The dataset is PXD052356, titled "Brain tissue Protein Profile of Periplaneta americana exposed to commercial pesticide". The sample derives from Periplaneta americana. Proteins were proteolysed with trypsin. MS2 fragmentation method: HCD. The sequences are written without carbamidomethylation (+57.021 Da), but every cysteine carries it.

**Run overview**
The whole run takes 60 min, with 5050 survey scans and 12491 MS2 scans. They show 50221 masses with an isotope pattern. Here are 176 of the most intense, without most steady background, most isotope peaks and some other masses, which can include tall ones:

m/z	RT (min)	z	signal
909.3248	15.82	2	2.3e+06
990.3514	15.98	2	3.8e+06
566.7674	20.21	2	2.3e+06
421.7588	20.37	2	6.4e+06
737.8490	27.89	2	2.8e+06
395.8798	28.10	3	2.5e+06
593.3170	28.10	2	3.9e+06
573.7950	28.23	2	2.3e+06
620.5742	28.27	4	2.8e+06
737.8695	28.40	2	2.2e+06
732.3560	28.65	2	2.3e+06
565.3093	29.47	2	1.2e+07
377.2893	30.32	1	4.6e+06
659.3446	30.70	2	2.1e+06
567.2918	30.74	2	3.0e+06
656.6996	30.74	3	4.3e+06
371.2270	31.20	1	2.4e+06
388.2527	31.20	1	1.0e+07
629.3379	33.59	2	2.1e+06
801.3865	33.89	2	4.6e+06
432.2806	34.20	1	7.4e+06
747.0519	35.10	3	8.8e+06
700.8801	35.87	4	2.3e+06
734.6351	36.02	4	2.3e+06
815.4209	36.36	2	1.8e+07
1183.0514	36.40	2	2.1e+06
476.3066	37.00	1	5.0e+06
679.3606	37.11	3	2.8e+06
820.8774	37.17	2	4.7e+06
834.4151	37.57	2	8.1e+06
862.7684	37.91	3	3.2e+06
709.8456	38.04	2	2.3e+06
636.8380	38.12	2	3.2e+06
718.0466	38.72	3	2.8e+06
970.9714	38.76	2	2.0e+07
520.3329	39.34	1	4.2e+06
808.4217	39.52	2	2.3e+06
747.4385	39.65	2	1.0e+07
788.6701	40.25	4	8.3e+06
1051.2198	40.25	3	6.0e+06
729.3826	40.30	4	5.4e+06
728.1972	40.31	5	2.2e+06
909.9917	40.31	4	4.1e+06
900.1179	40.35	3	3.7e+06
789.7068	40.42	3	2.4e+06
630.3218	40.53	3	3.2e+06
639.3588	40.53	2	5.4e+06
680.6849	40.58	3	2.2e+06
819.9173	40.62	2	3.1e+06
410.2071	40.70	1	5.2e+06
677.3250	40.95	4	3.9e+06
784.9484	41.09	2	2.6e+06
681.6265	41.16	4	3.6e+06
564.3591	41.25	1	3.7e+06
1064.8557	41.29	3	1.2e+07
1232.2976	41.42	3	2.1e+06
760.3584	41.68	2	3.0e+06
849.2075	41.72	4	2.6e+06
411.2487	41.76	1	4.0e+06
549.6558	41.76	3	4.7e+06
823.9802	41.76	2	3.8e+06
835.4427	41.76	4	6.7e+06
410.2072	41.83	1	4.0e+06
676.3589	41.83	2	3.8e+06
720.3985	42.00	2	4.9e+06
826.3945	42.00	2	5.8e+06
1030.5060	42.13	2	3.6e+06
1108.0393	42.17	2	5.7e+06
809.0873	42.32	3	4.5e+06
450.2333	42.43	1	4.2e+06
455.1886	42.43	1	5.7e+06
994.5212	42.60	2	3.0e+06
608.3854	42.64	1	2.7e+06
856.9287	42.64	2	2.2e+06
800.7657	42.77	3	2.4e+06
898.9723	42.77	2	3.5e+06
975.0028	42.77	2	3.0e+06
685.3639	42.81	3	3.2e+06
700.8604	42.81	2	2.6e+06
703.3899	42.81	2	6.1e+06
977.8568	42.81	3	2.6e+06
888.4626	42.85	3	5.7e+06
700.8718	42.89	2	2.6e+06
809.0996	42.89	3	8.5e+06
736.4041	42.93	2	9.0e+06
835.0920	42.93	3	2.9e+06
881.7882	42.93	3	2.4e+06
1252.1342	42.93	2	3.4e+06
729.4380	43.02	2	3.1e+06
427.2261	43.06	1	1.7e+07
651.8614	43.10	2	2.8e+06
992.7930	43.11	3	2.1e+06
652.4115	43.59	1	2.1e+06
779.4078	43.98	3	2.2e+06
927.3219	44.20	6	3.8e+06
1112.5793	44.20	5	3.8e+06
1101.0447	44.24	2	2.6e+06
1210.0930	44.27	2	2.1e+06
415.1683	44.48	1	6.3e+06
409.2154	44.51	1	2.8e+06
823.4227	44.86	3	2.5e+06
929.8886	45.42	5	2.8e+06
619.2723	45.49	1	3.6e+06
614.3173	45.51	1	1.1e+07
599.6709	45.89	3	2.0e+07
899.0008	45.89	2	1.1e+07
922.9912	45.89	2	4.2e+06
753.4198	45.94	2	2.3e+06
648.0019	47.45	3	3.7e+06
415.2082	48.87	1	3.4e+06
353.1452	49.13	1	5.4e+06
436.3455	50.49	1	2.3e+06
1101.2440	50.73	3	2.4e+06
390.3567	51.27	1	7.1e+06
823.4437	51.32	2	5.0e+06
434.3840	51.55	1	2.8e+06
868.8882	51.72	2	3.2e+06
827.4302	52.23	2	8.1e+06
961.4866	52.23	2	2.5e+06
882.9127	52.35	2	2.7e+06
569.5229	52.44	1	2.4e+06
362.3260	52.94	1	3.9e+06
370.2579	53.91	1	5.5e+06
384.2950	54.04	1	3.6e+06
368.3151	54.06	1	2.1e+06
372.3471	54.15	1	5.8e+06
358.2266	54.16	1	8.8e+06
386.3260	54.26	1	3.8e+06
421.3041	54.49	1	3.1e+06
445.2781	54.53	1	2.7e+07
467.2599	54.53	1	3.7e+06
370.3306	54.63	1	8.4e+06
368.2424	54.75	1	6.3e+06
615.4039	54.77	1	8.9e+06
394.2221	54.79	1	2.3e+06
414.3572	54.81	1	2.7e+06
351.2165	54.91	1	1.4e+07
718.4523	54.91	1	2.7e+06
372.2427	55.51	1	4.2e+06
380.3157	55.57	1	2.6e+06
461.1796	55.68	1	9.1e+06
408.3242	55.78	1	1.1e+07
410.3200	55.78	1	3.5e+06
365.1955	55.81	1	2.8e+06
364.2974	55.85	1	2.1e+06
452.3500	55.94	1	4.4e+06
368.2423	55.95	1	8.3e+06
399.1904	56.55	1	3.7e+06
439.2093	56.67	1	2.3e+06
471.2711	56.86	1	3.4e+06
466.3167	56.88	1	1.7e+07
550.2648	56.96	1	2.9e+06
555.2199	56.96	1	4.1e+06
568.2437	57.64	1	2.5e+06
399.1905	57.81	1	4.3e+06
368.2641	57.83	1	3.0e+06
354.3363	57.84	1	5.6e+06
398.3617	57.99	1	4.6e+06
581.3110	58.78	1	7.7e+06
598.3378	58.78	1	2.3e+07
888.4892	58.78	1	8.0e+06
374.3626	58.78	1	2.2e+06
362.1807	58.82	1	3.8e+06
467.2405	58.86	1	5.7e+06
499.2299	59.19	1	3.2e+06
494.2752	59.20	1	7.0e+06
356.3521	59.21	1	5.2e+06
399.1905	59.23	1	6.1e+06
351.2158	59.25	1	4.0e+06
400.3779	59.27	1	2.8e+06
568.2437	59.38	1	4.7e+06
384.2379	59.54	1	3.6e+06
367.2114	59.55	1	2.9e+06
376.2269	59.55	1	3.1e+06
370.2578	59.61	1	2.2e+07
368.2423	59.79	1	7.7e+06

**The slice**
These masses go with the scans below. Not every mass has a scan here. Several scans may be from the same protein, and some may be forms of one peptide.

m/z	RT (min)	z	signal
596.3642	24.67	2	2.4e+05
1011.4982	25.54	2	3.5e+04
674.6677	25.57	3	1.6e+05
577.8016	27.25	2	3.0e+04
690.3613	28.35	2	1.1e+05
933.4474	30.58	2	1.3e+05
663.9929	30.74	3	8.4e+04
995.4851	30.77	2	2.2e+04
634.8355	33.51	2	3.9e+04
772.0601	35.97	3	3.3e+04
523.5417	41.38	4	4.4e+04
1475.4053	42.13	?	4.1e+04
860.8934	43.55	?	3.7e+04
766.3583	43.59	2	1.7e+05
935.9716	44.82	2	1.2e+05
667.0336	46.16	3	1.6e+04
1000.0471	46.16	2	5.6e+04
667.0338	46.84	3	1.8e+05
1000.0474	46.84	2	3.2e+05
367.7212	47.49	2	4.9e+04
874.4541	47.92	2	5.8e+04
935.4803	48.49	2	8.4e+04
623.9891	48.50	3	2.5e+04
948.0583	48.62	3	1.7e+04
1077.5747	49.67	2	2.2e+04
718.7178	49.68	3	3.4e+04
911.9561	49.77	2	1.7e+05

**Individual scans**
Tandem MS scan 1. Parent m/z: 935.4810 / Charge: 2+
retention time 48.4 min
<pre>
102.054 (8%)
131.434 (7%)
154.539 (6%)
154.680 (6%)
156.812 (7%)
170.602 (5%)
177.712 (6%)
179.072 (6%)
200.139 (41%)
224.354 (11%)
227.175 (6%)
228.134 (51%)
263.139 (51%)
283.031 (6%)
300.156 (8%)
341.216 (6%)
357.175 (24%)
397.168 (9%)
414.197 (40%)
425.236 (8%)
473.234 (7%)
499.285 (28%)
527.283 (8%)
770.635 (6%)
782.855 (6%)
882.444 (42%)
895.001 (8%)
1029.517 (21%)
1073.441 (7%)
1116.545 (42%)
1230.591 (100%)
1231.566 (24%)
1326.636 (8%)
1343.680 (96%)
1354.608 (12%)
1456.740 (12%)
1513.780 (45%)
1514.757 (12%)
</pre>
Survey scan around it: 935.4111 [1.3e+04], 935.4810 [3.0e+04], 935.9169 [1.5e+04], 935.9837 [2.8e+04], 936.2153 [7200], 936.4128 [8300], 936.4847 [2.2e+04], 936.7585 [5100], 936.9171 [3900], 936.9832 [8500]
Potential peptides:
  NLEGIINSFGTIMAAYR (secure)
Source protein: Oligomycin sensitivity conferral protein (ANN_24595, A0ABQ8S3U2)
Fragment matches: imm(E) = 102.054, a2+ = 200.139, int. II = 227.175, b2+ = 228.134, int. LEG = 300.156, int. IIN = 341.216, b3+ = 357.175, b4-NH3+ = 397.168, b4+ = 414.197, a5+ = 499.285, b5+ = 527.283, y8+ = 882.444, y9+ = 1029.517, y10+ = 1116.545, y11+ = 1230.591, y12-NH3+ = 1326.636, y12+ = 1343.680, y13+ = 1456.740, y14+ = 1513.780, b15-H2O+ = 1514.757

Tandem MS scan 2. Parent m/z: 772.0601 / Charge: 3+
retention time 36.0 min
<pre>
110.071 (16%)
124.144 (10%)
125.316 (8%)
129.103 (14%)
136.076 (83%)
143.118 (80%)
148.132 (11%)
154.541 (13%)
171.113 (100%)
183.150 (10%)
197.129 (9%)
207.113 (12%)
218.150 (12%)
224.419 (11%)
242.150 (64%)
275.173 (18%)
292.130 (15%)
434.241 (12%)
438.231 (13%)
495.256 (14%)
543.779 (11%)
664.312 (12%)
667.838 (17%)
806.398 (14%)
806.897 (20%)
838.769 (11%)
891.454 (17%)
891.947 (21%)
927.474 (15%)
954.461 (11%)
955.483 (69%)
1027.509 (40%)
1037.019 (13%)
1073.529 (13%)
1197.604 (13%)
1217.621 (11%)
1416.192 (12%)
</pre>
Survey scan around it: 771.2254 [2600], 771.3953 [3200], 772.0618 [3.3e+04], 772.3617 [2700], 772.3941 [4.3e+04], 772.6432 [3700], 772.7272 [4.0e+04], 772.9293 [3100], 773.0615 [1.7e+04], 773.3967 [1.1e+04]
Potential peptides:
  GLAYGAGLGYGHGLAYGAGLGYGAK (secure)
Source protein: Uncharacterized protein (ANN_13471, A0ABQ8TJZ2)
Fragment matches: imm(H) = 110.071, y1-H2O+ = 129.103, imm(Y) = 136.076, a2+ = 143.118, b2+ = 171.113, y2+ = 218.150, b3+ = 242.150, y3+ = 275.173, int. AYG = 292.130, y4+ = 438.231, y5+ = 495.256, y14++ = 667.838, y17++ = 806.398, y17++ isotope = 806.897, y19++ = 891.454, y21++ = 955.483, y11+ = 1027.509, y22++ = 1037.019

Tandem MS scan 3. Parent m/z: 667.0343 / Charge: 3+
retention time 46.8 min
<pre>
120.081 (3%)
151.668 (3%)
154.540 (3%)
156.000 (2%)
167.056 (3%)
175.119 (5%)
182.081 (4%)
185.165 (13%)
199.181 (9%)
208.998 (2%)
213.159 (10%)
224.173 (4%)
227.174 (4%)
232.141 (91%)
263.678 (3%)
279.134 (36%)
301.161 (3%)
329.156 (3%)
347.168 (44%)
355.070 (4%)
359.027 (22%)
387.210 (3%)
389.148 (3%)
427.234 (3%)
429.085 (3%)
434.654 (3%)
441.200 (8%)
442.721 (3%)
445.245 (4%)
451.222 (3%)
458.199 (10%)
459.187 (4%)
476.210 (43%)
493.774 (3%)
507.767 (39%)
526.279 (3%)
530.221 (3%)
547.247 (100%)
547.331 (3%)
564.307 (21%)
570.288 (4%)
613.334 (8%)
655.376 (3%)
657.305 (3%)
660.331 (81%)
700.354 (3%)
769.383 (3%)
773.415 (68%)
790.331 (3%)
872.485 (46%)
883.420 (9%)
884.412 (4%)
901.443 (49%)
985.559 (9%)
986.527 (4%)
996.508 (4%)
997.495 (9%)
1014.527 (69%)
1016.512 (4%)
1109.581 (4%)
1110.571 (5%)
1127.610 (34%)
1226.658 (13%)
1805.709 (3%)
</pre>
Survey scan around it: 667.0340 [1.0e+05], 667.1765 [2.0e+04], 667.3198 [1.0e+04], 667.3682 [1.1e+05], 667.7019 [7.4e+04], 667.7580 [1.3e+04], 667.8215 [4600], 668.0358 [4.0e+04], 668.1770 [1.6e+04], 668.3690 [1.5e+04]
Potential peptides:
  FPLSPASSNLLVLLAEN[Deamidated]GR (secure)
Source protein: Oligomycin sensitivity conferral protein (ANN_24595, A0ABQ8S3U2)
Fragment matches: imm(F) = 120.081, y1+ = 175.119, int. LV-CO = 185.165, int. LL-CO = 199.181, int. LV = 213.159, int. LL = 227.174, y2+ = 232.141, y3-H2O+ = 329.156, y3+ = 347.168, y7++ = 387.210, b4-H2O+ = 427.234, b4+ = 445.245, y4-H2O+ = 458.199, y4-NH3+ = 459.187, y4+ = 476.210, y5-NH3+ = 530.221, y5+ = 547.247, int. PASSNL = 570.288, b6+ = 613.334, y6+ = 660.331, b8-H2O+ = 769.383, y7+ = 773.415, y8+ = 872.485, b9-NH3+ = 884.412, b9+ = 901.443, y9+ = 985.559, a10+ = 986.527, b10-H2O+ = 996.508, b10-NH3+ = 997.495, b10+ = 1014.527, b11+ = 1127.610

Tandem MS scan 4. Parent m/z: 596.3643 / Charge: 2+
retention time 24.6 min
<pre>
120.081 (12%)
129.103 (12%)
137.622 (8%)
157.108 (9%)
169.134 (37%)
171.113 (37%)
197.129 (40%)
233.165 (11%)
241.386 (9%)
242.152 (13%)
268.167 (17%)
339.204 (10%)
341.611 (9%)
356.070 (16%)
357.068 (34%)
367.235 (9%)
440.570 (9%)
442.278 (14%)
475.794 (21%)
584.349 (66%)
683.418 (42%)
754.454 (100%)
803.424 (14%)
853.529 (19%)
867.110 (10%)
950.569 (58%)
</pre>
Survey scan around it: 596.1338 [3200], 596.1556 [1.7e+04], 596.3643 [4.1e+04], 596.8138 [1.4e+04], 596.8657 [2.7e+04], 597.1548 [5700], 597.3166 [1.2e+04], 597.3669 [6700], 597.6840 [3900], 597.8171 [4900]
Potential peptides:
  VAAPVAVAAPVAR (secure)
Source protein: Uncharacterized protein (ANN_13471, A0ABQ8TJZ2)
Fragment matches: y1-H2O+ = 157.108, int. PV-CO = 169.134, b2+ = 171.113, int. PV = 197.129, b3+ = 242.152, int. APV = 268.167, b4+ = 339.204, int. PVAV = 367.235, y4+ = 442.278, y10++ = 475.794, y6+ = 584.349, y7+ = 683.418, y8+ = 754.454, y9+ = 853.529, y10+ = 950.569

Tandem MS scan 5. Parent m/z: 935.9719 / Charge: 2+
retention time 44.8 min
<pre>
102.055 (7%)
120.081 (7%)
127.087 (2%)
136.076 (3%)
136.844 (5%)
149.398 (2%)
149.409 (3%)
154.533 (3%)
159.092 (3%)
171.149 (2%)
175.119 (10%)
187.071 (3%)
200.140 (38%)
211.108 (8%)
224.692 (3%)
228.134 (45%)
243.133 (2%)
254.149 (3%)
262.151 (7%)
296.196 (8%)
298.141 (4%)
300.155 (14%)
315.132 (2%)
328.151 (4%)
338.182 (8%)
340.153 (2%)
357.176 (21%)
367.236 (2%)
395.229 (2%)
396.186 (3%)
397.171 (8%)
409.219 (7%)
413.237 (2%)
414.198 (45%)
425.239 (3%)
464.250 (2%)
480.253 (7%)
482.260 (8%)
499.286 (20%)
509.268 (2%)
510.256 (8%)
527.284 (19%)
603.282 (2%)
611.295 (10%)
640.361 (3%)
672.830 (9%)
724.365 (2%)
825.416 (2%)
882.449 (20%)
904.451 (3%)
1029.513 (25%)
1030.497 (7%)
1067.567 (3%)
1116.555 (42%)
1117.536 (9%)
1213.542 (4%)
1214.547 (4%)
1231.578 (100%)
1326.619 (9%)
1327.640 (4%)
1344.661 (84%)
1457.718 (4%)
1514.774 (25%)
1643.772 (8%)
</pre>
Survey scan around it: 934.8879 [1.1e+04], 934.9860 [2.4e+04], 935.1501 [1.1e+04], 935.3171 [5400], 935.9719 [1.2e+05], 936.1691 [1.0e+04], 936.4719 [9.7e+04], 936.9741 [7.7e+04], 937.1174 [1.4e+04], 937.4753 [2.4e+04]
Against scan 1, this peptide measures about 0.98 Da heavier. Recurring here: that scan's b2+, b3+, b4+, b5+, y8+, y9+ and y10+. Shifted by that mass: that scan's y11+ to 1231.578, y12+ to 1344.661, y14+ to 1514.774.
Potential peptides:
  NLEGIIN[Deamidated]SFGTIMAAYR (secure)
Source protein: Oligomycin sensitivity conferral protein (ANN_24595, A0ABQ8S3U2)
Fragment matches: imm(E) = 102.055, imm(F) = 120.081, imm(Y) = 136.076, y1+ = 175.119, int. EG = 187.071, a2+ = 200.140, b2-NH3+ = 211.108, b2+ = 228.134, int. LE = 243.133, int. LEG = 300.155, y2+ = 338.182, b3-NH3+ = 340.153, b3+ = 357.176, b4-H2O+ = 396.186, b4-NH3+ = 397.171, y3+ = 409.219, int. LEGI = 413.237, b4+ = 414.198, y4+ = 480.253, a5+ = 499.286, b5-H2O+ = 509.268, b5-NH3+ = 510.256, b5+ = 527.284, y5+ = 611.295, b6+ = 640.361, y12++ = 672.830, y7+ = 825.416, y8+ = 882.449, y9+ = 1029.513, y10+ = 1116.555, y11-NH3+ = 1214.547, y11+ = 1231.578, y12-NH3+ = 1327.640, y12+ = 1344.661, y14+ = 1514.774

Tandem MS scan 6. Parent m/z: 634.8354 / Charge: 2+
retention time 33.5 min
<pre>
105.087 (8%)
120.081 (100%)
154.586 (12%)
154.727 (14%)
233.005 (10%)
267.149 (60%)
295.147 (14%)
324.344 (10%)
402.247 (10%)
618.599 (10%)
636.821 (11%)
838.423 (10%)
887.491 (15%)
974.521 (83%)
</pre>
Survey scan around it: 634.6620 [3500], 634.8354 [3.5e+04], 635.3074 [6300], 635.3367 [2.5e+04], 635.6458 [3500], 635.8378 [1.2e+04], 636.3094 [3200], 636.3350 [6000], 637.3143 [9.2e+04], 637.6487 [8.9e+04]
Potential peptides:
  FFSGSELVVAGR (probable)
Source protein: VWFA domain-containing protein (ANN_17809, A0ABQ8SU03)
Fragment matches: imm(F) = 120.081, a2+ = 267.149, b2+ = 295.147, y4+ = 402.247, y9+ = 887.491, y10+ = 974.521

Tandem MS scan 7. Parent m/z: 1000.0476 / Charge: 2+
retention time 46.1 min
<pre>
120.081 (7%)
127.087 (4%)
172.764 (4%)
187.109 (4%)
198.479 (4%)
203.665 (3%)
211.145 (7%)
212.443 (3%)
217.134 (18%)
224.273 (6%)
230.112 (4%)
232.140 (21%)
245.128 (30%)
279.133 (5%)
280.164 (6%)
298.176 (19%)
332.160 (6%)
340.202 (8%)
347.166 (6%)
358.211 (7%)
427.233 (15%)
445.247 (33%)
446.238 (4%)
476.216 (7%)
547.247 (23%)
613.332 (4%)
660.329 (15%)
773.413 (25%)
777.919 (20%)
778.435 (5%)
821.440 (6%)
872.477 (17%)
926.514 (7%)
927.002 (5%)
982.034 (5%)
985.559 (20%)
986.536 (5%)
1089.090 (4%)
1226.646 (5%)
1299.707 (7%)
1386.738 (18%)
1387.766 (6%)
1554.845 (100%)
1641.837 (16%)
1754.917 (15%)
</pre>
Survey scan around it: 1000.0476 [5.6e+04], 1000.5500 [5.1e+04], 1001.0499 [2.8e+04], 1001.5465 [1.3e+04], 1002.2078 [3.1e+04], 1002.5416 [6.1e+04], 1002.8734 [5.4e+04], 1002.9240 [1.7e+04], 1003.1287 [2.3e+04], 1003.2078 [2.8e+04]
The same neutral mass as scan 3, at another charge. Shared peaks include that scan's y2+, y3+, y4+, y5+, y6+, y7+, y8+ and y9+.
Potential peptides:
  FPLSPASSNLLVLLAEN[Deamidated]GR (secure)
Source protein: Oligomycin sensitivity conferral protein (ANN_24595, A0ABQ8S3U2)
Fragment matches: imm(F) = 120.081, int. PL = 211.145, a2+ = 217.134, y2+ = 232.140, b2+ = 245.128, int. PLS-H2O = 280.164, int. PLS = 298.176, b3-H2O+ = 340.202, y3+ = 347.166, b3+ = 358.211, b4-H2O+ = 427.233, b4+ = 445.247, y4+ = 476.216, y5+ = 547.247, b6+ = 613.332, y6+ = 660.329, y7+ = 773.413, y15++ = 777.919, y16++ = 821.440, y8+ = 872.477, y18++ = 926.514, y9+ = 985.559, y12+ = 1299.707, y13+ = 1386.738, y15+ = 1554.845

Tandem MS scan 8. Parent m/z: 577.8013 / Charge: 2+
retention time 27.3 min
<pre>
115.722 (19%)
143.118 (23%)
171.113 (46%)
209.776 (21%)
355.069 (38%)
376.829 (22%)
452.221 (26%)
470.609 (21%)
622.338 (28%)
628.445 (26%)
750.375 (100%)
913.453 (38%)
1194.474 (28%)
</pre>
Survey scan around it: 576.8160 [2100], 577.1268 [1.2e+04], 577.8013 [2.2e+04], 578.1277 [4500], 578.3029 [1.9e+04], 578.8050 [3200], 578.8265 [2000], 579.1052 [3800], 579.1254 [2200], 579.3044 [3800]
Potential peptides:
  GLAYGAGLGYGR (probable)
Source protein: Uncharacterized protein (ANN_13471, A0ABQ8TJZ2)
Fragment matches: a2+ = 143.118, b2+ = 171.113, y4+ = 452.221, y6+ = 622.338, y8+ = 750.375, y9+ = 913.453

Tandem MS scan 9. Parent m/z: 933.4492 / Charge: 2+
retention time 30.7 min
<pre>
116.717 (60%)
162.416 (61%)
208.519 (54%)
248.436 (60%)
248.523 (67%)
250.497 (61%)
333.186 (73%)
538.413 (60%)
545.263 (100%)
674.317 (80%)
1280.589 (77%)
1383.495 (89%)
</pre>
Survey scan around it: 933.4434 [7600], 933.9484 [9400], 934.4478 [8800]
Potential peptides:
  SGDVVQGSYSLVEPDGTR (uncertain)
Source protein: Uncharacterized protein (ANN_13471, A0ABQ8TJZ2), if the peptide is right
Fragment matches: y3+ = 333.186, y5+ = 545.263, y6+ = 674.317, y12+ = 1280.589

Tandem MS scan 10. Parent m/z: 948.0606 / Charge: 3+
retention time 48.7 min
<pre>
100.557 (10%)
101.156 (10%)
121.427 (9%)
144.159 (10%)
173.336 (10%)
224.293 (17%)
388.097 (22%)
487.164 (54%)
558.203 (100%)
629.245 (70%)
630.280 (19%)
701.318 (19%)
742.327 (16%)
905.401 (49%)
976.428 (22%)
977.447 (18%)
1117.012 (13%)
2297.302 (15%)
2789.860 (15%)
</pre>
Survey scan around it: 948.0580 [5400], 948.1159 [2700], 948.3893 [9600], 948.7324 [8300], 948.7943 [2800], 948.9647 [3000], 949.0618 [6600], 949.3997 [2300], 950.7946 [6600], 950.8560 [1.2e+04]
Potential peptides: unidentified

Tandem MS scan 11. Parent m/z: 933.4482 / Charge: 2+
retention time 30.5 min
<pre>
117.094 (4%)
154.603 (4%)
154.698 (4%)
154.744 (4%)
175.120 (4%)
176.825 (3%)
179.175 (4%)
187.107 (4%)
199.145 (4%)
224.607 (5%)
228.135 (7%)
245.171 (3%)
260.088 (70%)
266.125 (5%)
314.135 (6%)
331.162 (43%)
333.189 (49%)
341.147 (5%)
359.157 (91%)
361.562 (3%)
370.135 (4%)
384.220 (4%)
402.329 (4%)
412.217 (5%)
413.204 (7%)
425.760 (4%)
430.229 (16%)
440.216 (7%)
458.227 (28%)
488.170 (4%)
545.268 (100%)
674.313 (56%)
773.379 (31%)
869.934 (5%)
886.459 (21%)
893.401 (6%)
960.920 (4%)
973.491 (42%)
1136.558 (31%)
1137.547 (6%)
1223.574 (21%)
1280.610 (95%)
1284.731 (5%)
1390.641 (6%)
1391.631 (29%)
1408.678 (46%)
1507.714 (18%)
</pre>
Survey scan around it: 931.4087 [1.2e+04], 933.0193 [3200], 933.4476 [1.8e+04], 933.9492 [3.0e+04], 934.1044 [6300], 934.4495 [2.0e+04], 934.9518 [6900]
Potential peptides:
  SGDVVQGSYSLVEPDGTR (secure)
Source protein: Uncharacterized protein (ANN_13471, A0ABQ8TJZ2)
Fragment matches: y1+ = 175.120, int. VV = 199.145, int. VQ = 228.135, b3+ = 260.088, a4+ = 331.162, y3+ = 333.189, b4-H2O+ = 341.147, b4+ = 359.157, a5+ = 430.229, b5-H2O+ = 440.216, b5+ = 458.227, y5+ = 545.268, y6+ = 674.313, y7+ = 773.379, y8+ = 886.459, b9+ = 893.401, y9+ = 973.491, y10+ = 1136.558, y11+ = 1223.574, y12+ = 1280.610, y13-H2O+ = 1390.641, y13-NH3+ = 1391.631, y13+ = 1408.678, y14+ = 1507.714

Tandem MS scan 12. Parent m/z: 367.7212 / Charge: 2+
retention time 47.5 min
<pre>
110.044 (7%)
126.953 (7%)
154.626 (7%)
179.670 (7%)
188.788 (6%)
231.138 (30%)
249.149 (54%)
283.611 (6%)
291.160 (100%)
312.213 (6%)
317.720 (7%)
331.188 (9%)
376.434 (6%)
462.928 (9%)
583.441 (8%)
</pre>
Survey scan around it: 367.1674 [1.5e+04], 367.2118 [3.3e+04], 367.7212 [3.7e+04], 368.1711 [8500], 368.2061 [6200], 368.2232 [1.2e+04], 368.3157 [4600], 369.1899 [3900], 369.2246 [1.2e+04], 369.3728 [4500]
Potential peptides: none found

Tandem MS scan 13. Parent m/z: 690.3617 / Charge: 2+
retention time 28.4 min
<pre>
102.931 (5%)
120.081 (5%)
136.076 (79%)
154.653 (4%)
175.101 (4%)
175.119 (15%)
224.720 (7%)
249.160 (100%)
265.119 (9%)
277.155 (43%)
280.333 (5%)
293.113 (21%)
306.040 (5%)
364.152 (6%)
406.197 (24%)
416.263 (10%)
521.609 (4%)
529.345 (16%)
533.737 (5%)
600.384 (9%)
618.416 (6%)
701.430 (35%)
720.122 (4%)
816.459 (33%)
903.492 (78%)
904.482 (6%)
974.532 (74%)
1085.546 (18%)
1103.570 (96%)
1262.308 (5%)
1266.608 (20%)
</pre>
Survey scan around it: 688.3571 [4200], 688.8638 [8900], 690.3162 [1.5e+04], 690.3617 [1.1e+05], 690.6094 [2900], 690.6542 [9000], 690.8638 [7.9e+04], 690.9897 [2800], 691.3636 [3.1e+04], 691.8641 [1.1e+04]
Potential peptides:
  IYEASDTALQLR (secure)
Source protein: VWFA domain-containing protein (ANN_17809, A0ABQ8SU03)
Fragment matches: imm(Y) = 136.076, y1+ = 175.119, a2+ = 249.160, int. YE-CO = 265.119, b2+ = 277.155, int. YE = 293.113, int. YEA = 364.152, b3+ = 406.197, y3+ = 416.263, y4+ = 529.345, y5+ = 600.384, y6+ = 701.430, y7+ = 816.459, y8+ = 903.492, y9+ = 974.532, y10+ = 1103.570

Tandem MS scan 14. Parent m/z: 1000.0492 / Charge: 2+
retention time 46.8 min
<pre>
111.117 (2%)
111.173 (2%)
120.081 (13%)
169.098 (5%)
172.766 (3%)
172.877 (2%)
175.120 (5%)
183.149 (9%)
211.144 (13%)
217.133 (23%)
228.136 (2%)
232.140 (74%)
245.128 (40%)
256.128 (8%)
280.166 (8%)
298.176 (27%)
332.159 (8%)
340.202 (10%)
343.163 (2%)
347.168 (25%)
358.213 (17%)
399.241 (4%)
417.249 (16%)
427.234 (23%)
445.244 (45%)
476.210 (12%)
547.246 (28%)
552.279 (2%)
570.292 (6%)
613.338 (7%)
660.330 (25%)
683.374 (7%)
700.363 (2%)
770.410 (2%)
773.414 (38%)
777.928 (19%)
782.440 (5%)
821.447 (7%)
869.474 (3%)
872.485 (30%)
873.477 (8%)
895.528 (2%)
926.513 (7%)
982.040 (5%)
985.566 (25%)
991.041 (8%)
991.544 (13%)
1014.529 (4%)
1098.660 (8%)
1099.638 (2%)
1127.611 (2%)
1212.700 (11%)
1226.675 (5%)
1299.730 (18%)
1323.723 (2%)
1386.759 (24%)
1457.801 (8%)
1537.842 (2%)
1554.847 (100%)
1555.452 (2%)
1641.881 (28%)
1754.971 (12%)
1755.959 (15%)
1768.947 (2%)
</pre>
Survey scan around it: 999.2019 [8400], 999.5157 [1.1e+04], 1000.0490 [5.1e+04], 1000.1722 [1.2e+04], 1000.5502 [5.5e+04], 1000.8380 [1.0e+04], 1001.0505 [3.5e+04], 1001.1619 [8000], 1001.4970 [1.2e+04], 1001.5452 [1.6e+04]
Same neutral mass as scan 3, in a different charge state and at about the same time. Recurring here: that scan's y2+, y3+, y4+, y5+, y6+, y7+, y8+ and y9+.
Potential peptides:
  FPLSPASSNLLVLLAEN[Deamidated]GR (secure)
Source protein: Oligomycin sensitivity conferral protein (ANN_24595, A0ABQ8S3U2)
Fragment matches: imm(F) = 120.081, int. PA = 169.098, y1+ = 175.120, int. PL-CO = 183.149, int. PL = 211.144, a2+ = 217.133, int. NL = 228.136, y2+ = 232.140, b2+ = 245.128, int. SPA = 256.128, int. PLS-H2O = 280.166, int. PLS = 298.176, b3-H2O+ = 340.202, int. SPAS = 343.163, y3+ = 347.168, b3+ = 358.213, a4+ = 417.249, b4-H2O+ = 427.234, b4+ = 445.244, y4+ = 476.210, y5+ = 547.246, int. PASSNL = 570.292, b6+ = 613.338, y6+ = 660.330, b7+ = 700.363, y7+ = 773.414, y15++ = 777.928, y16++ = 821.447, y17-NH3++ = 869.474, y8+ = 872.485, y18++ = 926.513, y9+ = 985.566, precursor-H2O++ = 991.041, precursor-NH3++ = 991.544, b10+ = 1014.529, y10+ = 1098.660, b11+ = 1127.611, y11+ = 1212.700, b12+ = 1226.675, y12+ = 1299.730, y13+ = 1386.759, y14+ = 1457.801, y15-NH3+ = 1537.842, y15+ = 1554.847, y16+ = 1641.881, y17+ = 1754.971

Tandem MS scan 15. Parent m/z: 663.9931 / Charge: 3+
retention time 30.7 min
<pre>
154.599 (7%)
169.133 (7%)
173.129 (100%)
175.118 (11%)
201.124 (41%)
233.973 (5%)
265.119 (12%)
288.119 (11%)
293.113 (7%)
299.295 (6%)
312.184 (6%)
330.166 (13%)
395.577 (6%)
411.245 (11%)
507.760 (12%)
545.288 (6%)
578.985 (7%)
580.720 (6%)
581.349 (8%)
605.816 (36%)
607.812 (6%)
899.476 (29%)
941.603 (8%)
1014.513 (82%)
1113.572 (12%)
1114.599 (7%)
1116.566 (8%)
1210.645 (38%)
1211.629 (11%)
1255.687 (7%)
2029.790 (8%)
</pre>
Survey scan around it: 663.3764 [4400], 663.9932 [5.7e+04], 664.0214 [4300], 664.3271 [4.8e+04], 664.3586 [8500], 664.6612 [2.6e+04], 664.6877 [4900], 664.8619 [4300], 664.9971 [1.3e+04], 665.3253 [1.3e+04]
Potential peptides:
  TVEYTADPVN[Deamidated]GFNAVVHR (secure)
Source protein: a variant or close relative of Uncharacterized protein (ANN_13471, A0ABQ8TJZ2)
Fragment matches: a2+ = 173.129, y1+ = 175.118, b2+ = 201.124, int. YT = 265.119, int. TAD = 288.119, int. EY = 293.113, y2+ = 312.184, b3+ = 330.166, y3+ = 411.245, y9++ = 507.760, y5+ = 581.349, y11++ = 605.816, y8+ = 899.476, y9+ = 1014.513, y10+ = 1113.572, y11+ = 1210.645

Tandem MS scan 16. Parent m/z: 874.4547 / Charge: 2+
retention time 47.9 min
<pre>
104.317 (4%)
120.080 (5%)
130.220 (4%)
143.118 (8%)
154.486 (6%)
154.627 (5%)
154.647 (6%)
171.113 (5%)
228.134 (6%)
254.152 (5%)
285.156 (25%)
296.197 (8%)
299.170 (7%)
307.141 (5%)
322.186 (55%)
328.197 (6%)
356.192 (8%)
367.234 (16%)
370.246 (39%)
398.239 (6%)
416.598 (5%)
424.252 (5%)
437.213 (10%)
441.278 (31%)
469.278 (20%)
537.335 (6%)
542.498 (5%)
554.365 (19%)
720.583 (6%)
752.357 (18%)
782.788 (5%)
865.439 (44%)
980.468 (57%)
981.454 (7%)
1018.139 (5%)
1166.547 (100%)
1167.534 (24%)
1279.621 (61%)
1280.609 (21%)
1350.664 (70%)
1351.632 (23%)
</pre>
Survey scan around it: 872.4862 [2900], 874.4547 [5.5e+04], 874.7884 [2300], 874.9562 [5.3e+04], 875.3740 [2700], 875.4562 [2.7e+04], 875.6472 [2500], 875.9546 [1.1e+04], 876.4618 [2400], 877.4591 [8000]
Potential peptides:
  GLGGIALWDLSLDDFR (secure)
Source protein: GH18 domain-containing protein (ANN_05477, A0ABQ8TB06)
Fragment matches: imm(F) = 120.080, a2+ = 143.118, b2+ = 171.113, b3+ = 228.134, b4+ = 285.156, int. GGIA = 299.170, y2+ = 322.186, a5+ = 370.246, b5+ = 398.239, y3+ = 437.213, a6+ = 441.278, b6+ = 469.278, y6+ = 752.357, y7+ = 865.439, y8+ = 980.468, y9+ = 1166.547, y10+ = 1279.621, y11+ = 1350.664

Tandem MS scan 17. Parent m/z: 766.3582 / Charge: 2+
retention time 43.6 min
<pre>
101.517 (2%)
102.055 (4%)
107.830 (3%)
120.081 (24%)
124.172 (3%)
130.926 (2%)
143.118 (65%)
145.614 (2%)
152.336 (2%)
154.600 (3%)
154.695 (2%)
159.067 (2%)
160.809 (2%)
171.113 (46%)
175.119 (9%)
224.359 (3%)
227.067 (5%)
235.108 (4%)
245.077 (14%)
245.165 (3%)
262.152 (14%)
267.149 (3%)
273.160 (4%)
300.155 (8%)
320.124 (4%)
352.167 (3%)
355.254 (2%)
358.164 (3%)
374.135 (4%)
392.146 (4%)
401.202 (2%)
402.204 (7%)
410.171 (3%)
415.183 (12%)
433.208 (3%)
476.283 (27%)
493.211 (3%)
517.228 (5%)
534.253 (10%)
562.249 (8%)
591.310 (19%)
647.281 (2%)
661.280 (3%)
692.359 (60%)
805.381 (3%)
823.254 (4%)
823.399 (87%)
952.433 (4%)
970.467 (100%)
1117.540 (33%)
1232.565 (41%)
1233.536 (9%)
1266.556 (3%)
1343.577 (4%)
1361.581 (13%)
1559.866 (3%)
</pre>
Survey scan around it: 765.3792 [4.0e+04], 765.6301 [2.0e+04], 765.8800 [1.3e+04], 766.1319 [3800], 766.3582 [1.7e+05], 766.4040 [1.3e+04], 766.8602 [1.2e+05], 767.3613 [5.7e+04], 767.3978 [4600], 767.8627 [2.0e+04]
Potential peptides:
  GLEDFFMTDTISR (secure)
Source protein: NADH dehydrogenase Fe-S protein subunit 1 ndufs1 (NDUFS1_2, A0ABQ8TBM2)
Fragment matches: imm(E) = 102.055, imm(F) = 120.081, a2+ = 143.118, b2+ = 171.113, y1+ = 175.119, int. ED-H2O = 227.067, int. ED = 245.077, y2+ = 262.152, b3+ = 300.155, int. LED = 358.164, int. EDF-H2O = 374.135, int. EDF = 392.146, int. DFF = 410.171, b4+ = 415.183, y4+ = 476.283, a5+ = 534.253, b5+ = 562.249, y5+ = 591.310, y6+ = 692.359, y7-H2O+ = 805.381, y7+ = 823.399, y8+ = 970.467, y9+ = 1117.540, y10+ = 1232.565

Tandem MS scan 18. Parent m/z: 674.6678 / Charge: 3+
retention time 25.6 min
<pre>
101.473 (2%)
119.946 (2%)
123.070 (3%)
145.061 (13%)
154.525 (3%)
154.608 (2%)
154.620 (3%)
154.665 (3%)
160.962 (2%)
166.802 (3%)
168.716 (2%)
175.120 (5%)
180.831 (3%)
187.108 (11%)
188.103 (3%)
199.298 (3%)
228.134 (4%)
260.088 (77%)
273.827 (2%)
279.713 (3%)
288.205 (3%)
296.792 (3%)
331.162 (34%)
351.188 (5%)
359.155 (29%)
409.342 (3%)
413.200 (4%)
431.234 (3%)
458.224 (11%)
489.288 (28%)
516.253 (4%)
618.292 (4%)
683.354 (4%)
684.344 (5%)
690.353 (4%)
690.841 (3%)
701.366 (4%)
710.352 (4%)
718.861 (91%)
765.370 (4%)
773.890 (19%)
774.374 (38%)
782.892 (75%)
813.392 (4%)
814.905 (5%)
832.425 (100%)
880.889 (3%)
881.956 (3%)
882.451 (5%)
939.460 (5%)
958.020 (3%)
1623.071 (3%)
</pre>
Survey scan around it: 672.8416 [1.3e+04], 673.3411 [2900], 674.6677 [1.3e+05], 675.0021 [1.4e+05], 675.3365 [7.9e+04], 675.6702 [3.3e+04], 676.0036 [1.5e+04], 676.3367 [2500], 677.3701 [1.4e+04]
Against scan 11, the neutral mass is about 156.10 Da heavier. Recurring here: that scan's b3+, b4+, b5+ and y1+. Moved by the same mass: that scan's y3+ to 489.288 (y4+ here), y5+ to 701.366 (y6+ here).
Potential peptides:
  SGDVVQGSYSLVEPDGTRR (secure)
Source protein: Uncharacterized protein (ANN_13471, A0ABQ8TJZ2)
Fragment matches: b2+ = 145.061, y1+ = 175.120, int. VQ = 228.134, b3+ = 260.088, a4+ = 331.162, y6++ = 351.188, b4+ = 359.155, b5+ = 458.224, y4+ = 489.288, y6-H2O+ = 683.354, y6-NH3+ = 684.344, y12++ = 690.353, y6+ = 701.366, y13-NH3++ = 710.352, y13++ = 718.861, y14-H2O++ = 773.890, y14-NH3++ = 774.374, y14++ = 782.892, y7-NH3+ = 813.392, y15++ = 832.425, y16++ = 881.956, y16++ isotope = 882.451, y17++ = 939.460

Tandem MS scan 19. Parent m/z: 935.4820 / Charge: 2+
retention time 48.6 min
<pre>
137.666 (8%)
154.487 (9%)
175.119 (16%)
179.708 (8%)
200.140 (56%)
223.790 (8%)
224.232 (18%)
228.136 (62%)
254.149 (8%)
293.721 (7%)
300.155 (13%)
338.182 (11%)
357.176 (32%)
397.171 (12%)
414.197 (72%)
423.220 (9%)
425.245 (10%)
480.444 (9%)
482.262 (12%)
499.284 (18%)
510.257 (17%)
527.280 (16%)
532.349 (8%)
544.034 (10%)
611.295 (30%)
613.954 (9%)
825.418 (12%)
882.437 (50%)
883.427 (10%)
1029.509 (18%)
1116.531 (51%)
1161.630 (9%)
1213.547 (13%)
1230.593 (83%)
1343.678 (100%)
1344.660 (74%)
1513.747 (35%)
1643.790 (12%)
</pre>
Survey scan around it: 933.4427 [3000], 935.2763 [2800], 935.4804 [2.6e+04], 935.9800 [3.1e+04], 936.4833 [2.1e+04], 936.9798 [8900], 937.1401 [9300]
Same precursor as scan 1 and at about the same time. Shared peaks include that scan's b3+, b4+, b5+, y8+, y9+, y10+, y11+ and y12+.
Potential peptides:
  NLEGIINSFGTIMAAYR (secure)
Source protein: Oligomycin sensitivity conferral protein (ANN_24595, A0ABQ8S3U2)
Fragment matches: y1+ = 175.119, a2+ = 200.140, b2+ = 228.136, int. LEG = 300.155, y2+ = 338.182, b3+ = 357.176, b4-NH3+ = 397.171, b4+ = 414.197, a5+ = 499.284, b5-NH3+ = 510.257, b5+ = 527.280, y5+ = 611.295, y7+ = 825.418, y8+ = 882.437, y9+ = 1029.509, y10+ = 1116.531, y11-NH3+ = 1213.547, y11+ = 1230.593, y12+ = 1343.678

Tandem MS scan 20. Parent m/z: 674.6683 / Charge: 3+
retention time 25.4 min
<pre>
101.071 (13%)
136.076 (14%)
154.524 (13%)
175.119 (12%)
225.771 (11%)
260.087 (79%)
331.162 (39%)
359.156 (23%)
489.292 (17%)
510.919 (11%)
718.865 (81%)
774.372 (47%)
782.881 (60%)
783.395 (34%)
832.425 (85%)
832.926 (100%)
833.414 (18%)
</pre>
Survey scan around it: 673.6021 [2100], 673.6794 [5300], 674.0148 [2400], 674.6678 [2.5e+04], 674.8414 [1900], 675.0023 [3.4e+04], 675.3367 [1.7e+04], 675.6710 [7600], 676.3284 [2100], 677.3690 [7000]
Same precursor as scan 18 and at about the same time. Recurring here: scan 18's b3+, b4+, y1+, y4+, y13++, y14++ and y15++.
Potential peptides:
  SGDVVQGSYSLVEPDGTRR (probable)
Source protein: Uncharacterized protein (ANN_13471, A0ABQ8TJZ2)
Fragment matches: imm(Q) = 101.071, imm(Y) = 136.076, y1+ = 175.119, b3+ = 260.087, a4+ = 331.162, b4+ = 359.156, y4+ = 489.292, y13++ = 718.865, y14-NH3++ = 774.372, y14++ = 782.881, y15++ = 832.425, y15++ isotope = 832.926

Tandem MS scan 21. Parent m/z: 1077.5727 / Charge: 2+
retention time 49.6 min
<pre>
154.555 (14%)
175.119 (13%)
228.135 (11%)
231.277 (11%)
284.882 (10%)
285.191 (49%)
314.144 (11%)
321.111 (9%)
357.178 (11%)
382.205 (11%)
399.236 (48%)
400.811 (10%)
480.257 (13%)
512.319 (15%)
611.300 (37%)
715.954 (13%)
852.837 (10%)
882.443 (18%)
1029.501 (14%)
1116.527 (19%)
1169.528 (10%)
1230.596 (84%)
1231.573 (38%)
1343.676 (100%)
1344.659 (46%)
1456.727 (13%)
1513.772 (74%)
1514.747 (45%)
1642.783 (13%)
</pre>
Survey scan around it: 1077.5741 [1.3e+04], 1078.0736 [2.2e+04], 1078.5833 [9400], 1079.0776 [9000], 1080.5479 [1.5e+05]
Compared with scan 19, the neutral mass is about 284.18 Da heavier. Shared peaks include that scan's y1+, y5+, y8+, y11+ and y12+. Moved by the same mass: scan 19's b2+ to 512.319 (b4+ here).
Potential peptides:
  LK[Carbamyl]NLEGIINSFGTIMAAYR (probable)
  [Carbamyl]-LKNLEGIINSFGTIMAAYR (outside chance)
The peaks do not settle the modification site.
Source protein: Oligomycin sensitivity conferral protein (ANN_24595, A0ABQ8S3U2)
Fragment matches (top candidate): y1+ = 175.119, int. NL = 228.135, b2+ = 285.191, int. NLE = 357.178, b3-NH3+ = 382.205, b3+ = 399.236, y4+ = 480.257, b4+ = 512.319, y5+ = 611.300, y8+ = 882.443, y11+ = 1230.596, y12+ = 1343.676, y14+ = 1513.772

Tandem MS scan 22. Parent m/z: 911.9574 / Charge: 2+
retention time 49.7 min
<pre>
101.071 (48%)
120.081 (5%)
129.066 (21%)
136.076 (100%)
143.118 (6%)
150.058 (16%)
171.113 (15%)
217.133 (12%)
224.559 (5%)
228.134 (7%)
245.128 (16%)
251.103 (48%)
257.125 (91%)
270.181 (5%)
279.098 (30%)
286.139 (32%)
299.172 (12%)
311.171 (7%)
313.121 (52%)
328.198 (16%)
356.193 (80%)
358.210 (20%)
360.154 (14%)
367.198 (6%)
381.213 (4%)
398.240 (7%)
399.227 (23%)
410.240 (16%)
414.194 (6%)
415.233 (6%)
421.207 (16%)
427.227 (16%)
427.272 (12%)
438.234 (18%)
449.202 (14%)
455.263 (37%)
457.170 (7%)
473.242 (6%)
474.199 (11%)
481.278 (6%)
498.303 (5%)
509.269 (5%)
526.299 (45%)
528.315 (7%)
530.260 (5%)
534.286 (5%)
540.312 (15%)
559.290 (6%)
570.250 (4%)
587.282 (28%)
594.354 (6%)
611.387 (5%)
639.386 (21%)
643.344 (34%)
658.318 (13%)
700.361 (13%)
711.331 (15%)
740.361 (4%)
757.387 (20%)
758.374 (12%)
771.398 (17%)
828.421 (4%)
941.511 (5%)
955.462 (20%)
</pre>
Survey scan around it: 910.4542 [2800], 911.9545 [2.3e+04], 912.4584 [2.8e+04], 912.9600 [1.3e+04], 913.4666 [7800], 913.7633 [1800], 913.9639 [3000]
Potential peptides: unassigned

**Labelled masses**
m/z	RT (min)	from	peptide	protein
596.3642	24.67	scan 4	VAAPVAVAAPVAR	Uncharacterized protein (A0ABQ8TJZ2)
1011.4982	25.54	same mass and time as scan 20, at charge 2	SGDVVQGSYSLVEPDGTRR	Uncharacterized protein (A0ABQ8TJZ2)
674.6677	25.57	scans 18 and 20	SGDVVQGSYSLVEPDGTRR	Uncharacterized protein (A0ABQ8TJZ2)
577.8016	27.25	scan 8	GLAYGAGLGYGR	Uncharacterized protein (A0ABQ8TJZ2)
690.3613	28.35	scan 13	IYEASDTALQLR	VWFA domain-containing protein (A0ABQ8SU03)
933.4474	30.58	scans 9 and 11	SGDVVQGSYSLVEPDGTR	Uncharacterized protein (A0ABQ8TJZ2)
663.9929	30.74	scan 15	TVEYTADPVN[Deamidated]GFNAVVHR	a variant or close relative of Uncharacterized protein (A0ABQ8TJZ2)
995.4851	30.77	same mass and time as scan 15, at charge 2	TVEYTADPVN[Deamidated]GFNAVVHR	a variant or close relative of Uncharacterized protein (A0ABQ8TJZ2)
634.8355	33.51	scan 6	FFSGSELVVAGR	VWFA domain-containing protein (A0ABQ8SU03)
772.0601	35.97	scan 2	GLAYGAGLGYGHGLAYGAGLGYGAK	Uncharacterized protein (A0ABQ8TJZ2)
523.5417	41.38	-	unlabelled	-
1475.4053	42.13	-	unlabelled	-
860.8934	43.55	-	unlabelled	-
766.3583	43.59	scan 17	GLEDFFMTDTISR	NADH dehydrogenase Fe-S protein subunit 1 ndufs1 (A0ABQ8TBM2)
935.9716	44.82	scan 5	NLEGIIN[Deamidated]SFGTIMAAYR	Oligomycin sensitivity conferral protein (A0ABQ8S3U2)
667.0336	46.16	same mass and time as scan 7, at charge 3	FPLSPASSNLLVLLAEN[Deamidated]GR	Oligomycin sensitivity conferral protein (A0ABQ8S3U2)
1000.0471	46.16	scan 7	FPLSPASSNLLVLLAEN[Deamidated]GR	Oligomycin sensitivity conferral protein (A0ABQ8S3U2)
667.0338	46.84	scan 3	FPLSPASSNLLVLLAEN[Deamidated]GR	Oligomycin sensitivity conferral protein (A0ABQ8S3U2)
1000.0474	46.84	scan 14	FPLSPASSNLLVLLAEN[Deamidated]GR	Oligomycin sensitivity conferral protein (A0ABQ8S3U2)
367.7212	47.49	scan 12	unlabelled	-
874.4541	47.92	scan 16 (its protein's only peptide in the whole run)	GLGGIALWDLSLDDFR	GH18 domain-containing protein (A0ABQ8TB06) (rests on one peptide)
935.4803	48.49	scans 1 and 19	NLEGIINSFGTIMAAYR	Oligomycin sensitivity conferral protein (A0ABQ8S3U2)
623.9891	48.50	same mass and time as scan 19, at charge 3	NLEGIINSFGTIMAAYR	Oligomycin sensitivity conferral protein (A0ABQ8S3U2)
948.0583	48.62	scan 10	unlabelled	-
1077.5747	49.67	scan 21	LK[Carbamyl]NLEGIINSFGTIMAAYR (site uncertain)	Oligomycin sensitivity conferral protein (A0ABQ8S3U2)
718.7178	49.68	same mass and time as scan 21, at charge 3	LK[Carbamyl]NLEGIINSFGTIMAAYR (site uncertain)	Oligomycin sensitivity conferral protein (A0ABQ8S3U2)
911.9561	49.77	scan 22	unlabelled	-

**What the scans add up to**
- Scans 1, 3, 5, 7, 14, 19 and 21: 3 peptides of Oligomycin sensitivity conferral protein (ANN_24595, A0ABQ8S3U2). These scans cover residues 80-117 of its 135 residues.
- Scans 2, 4, 8, 11, 15, 18 and 20: 6 peptides of Uncharacterized protein (ANN_13471, A0ABQ8TJZ2) or of its close relatives. Scan 9 may belong here too.
- Scans 6 and 13: 2 peptides of VWFA domain-containing protein (ANN_17809, A0ABQ8SU03). These scans cover residues 798-809 and 845-856 of its 1022 residues.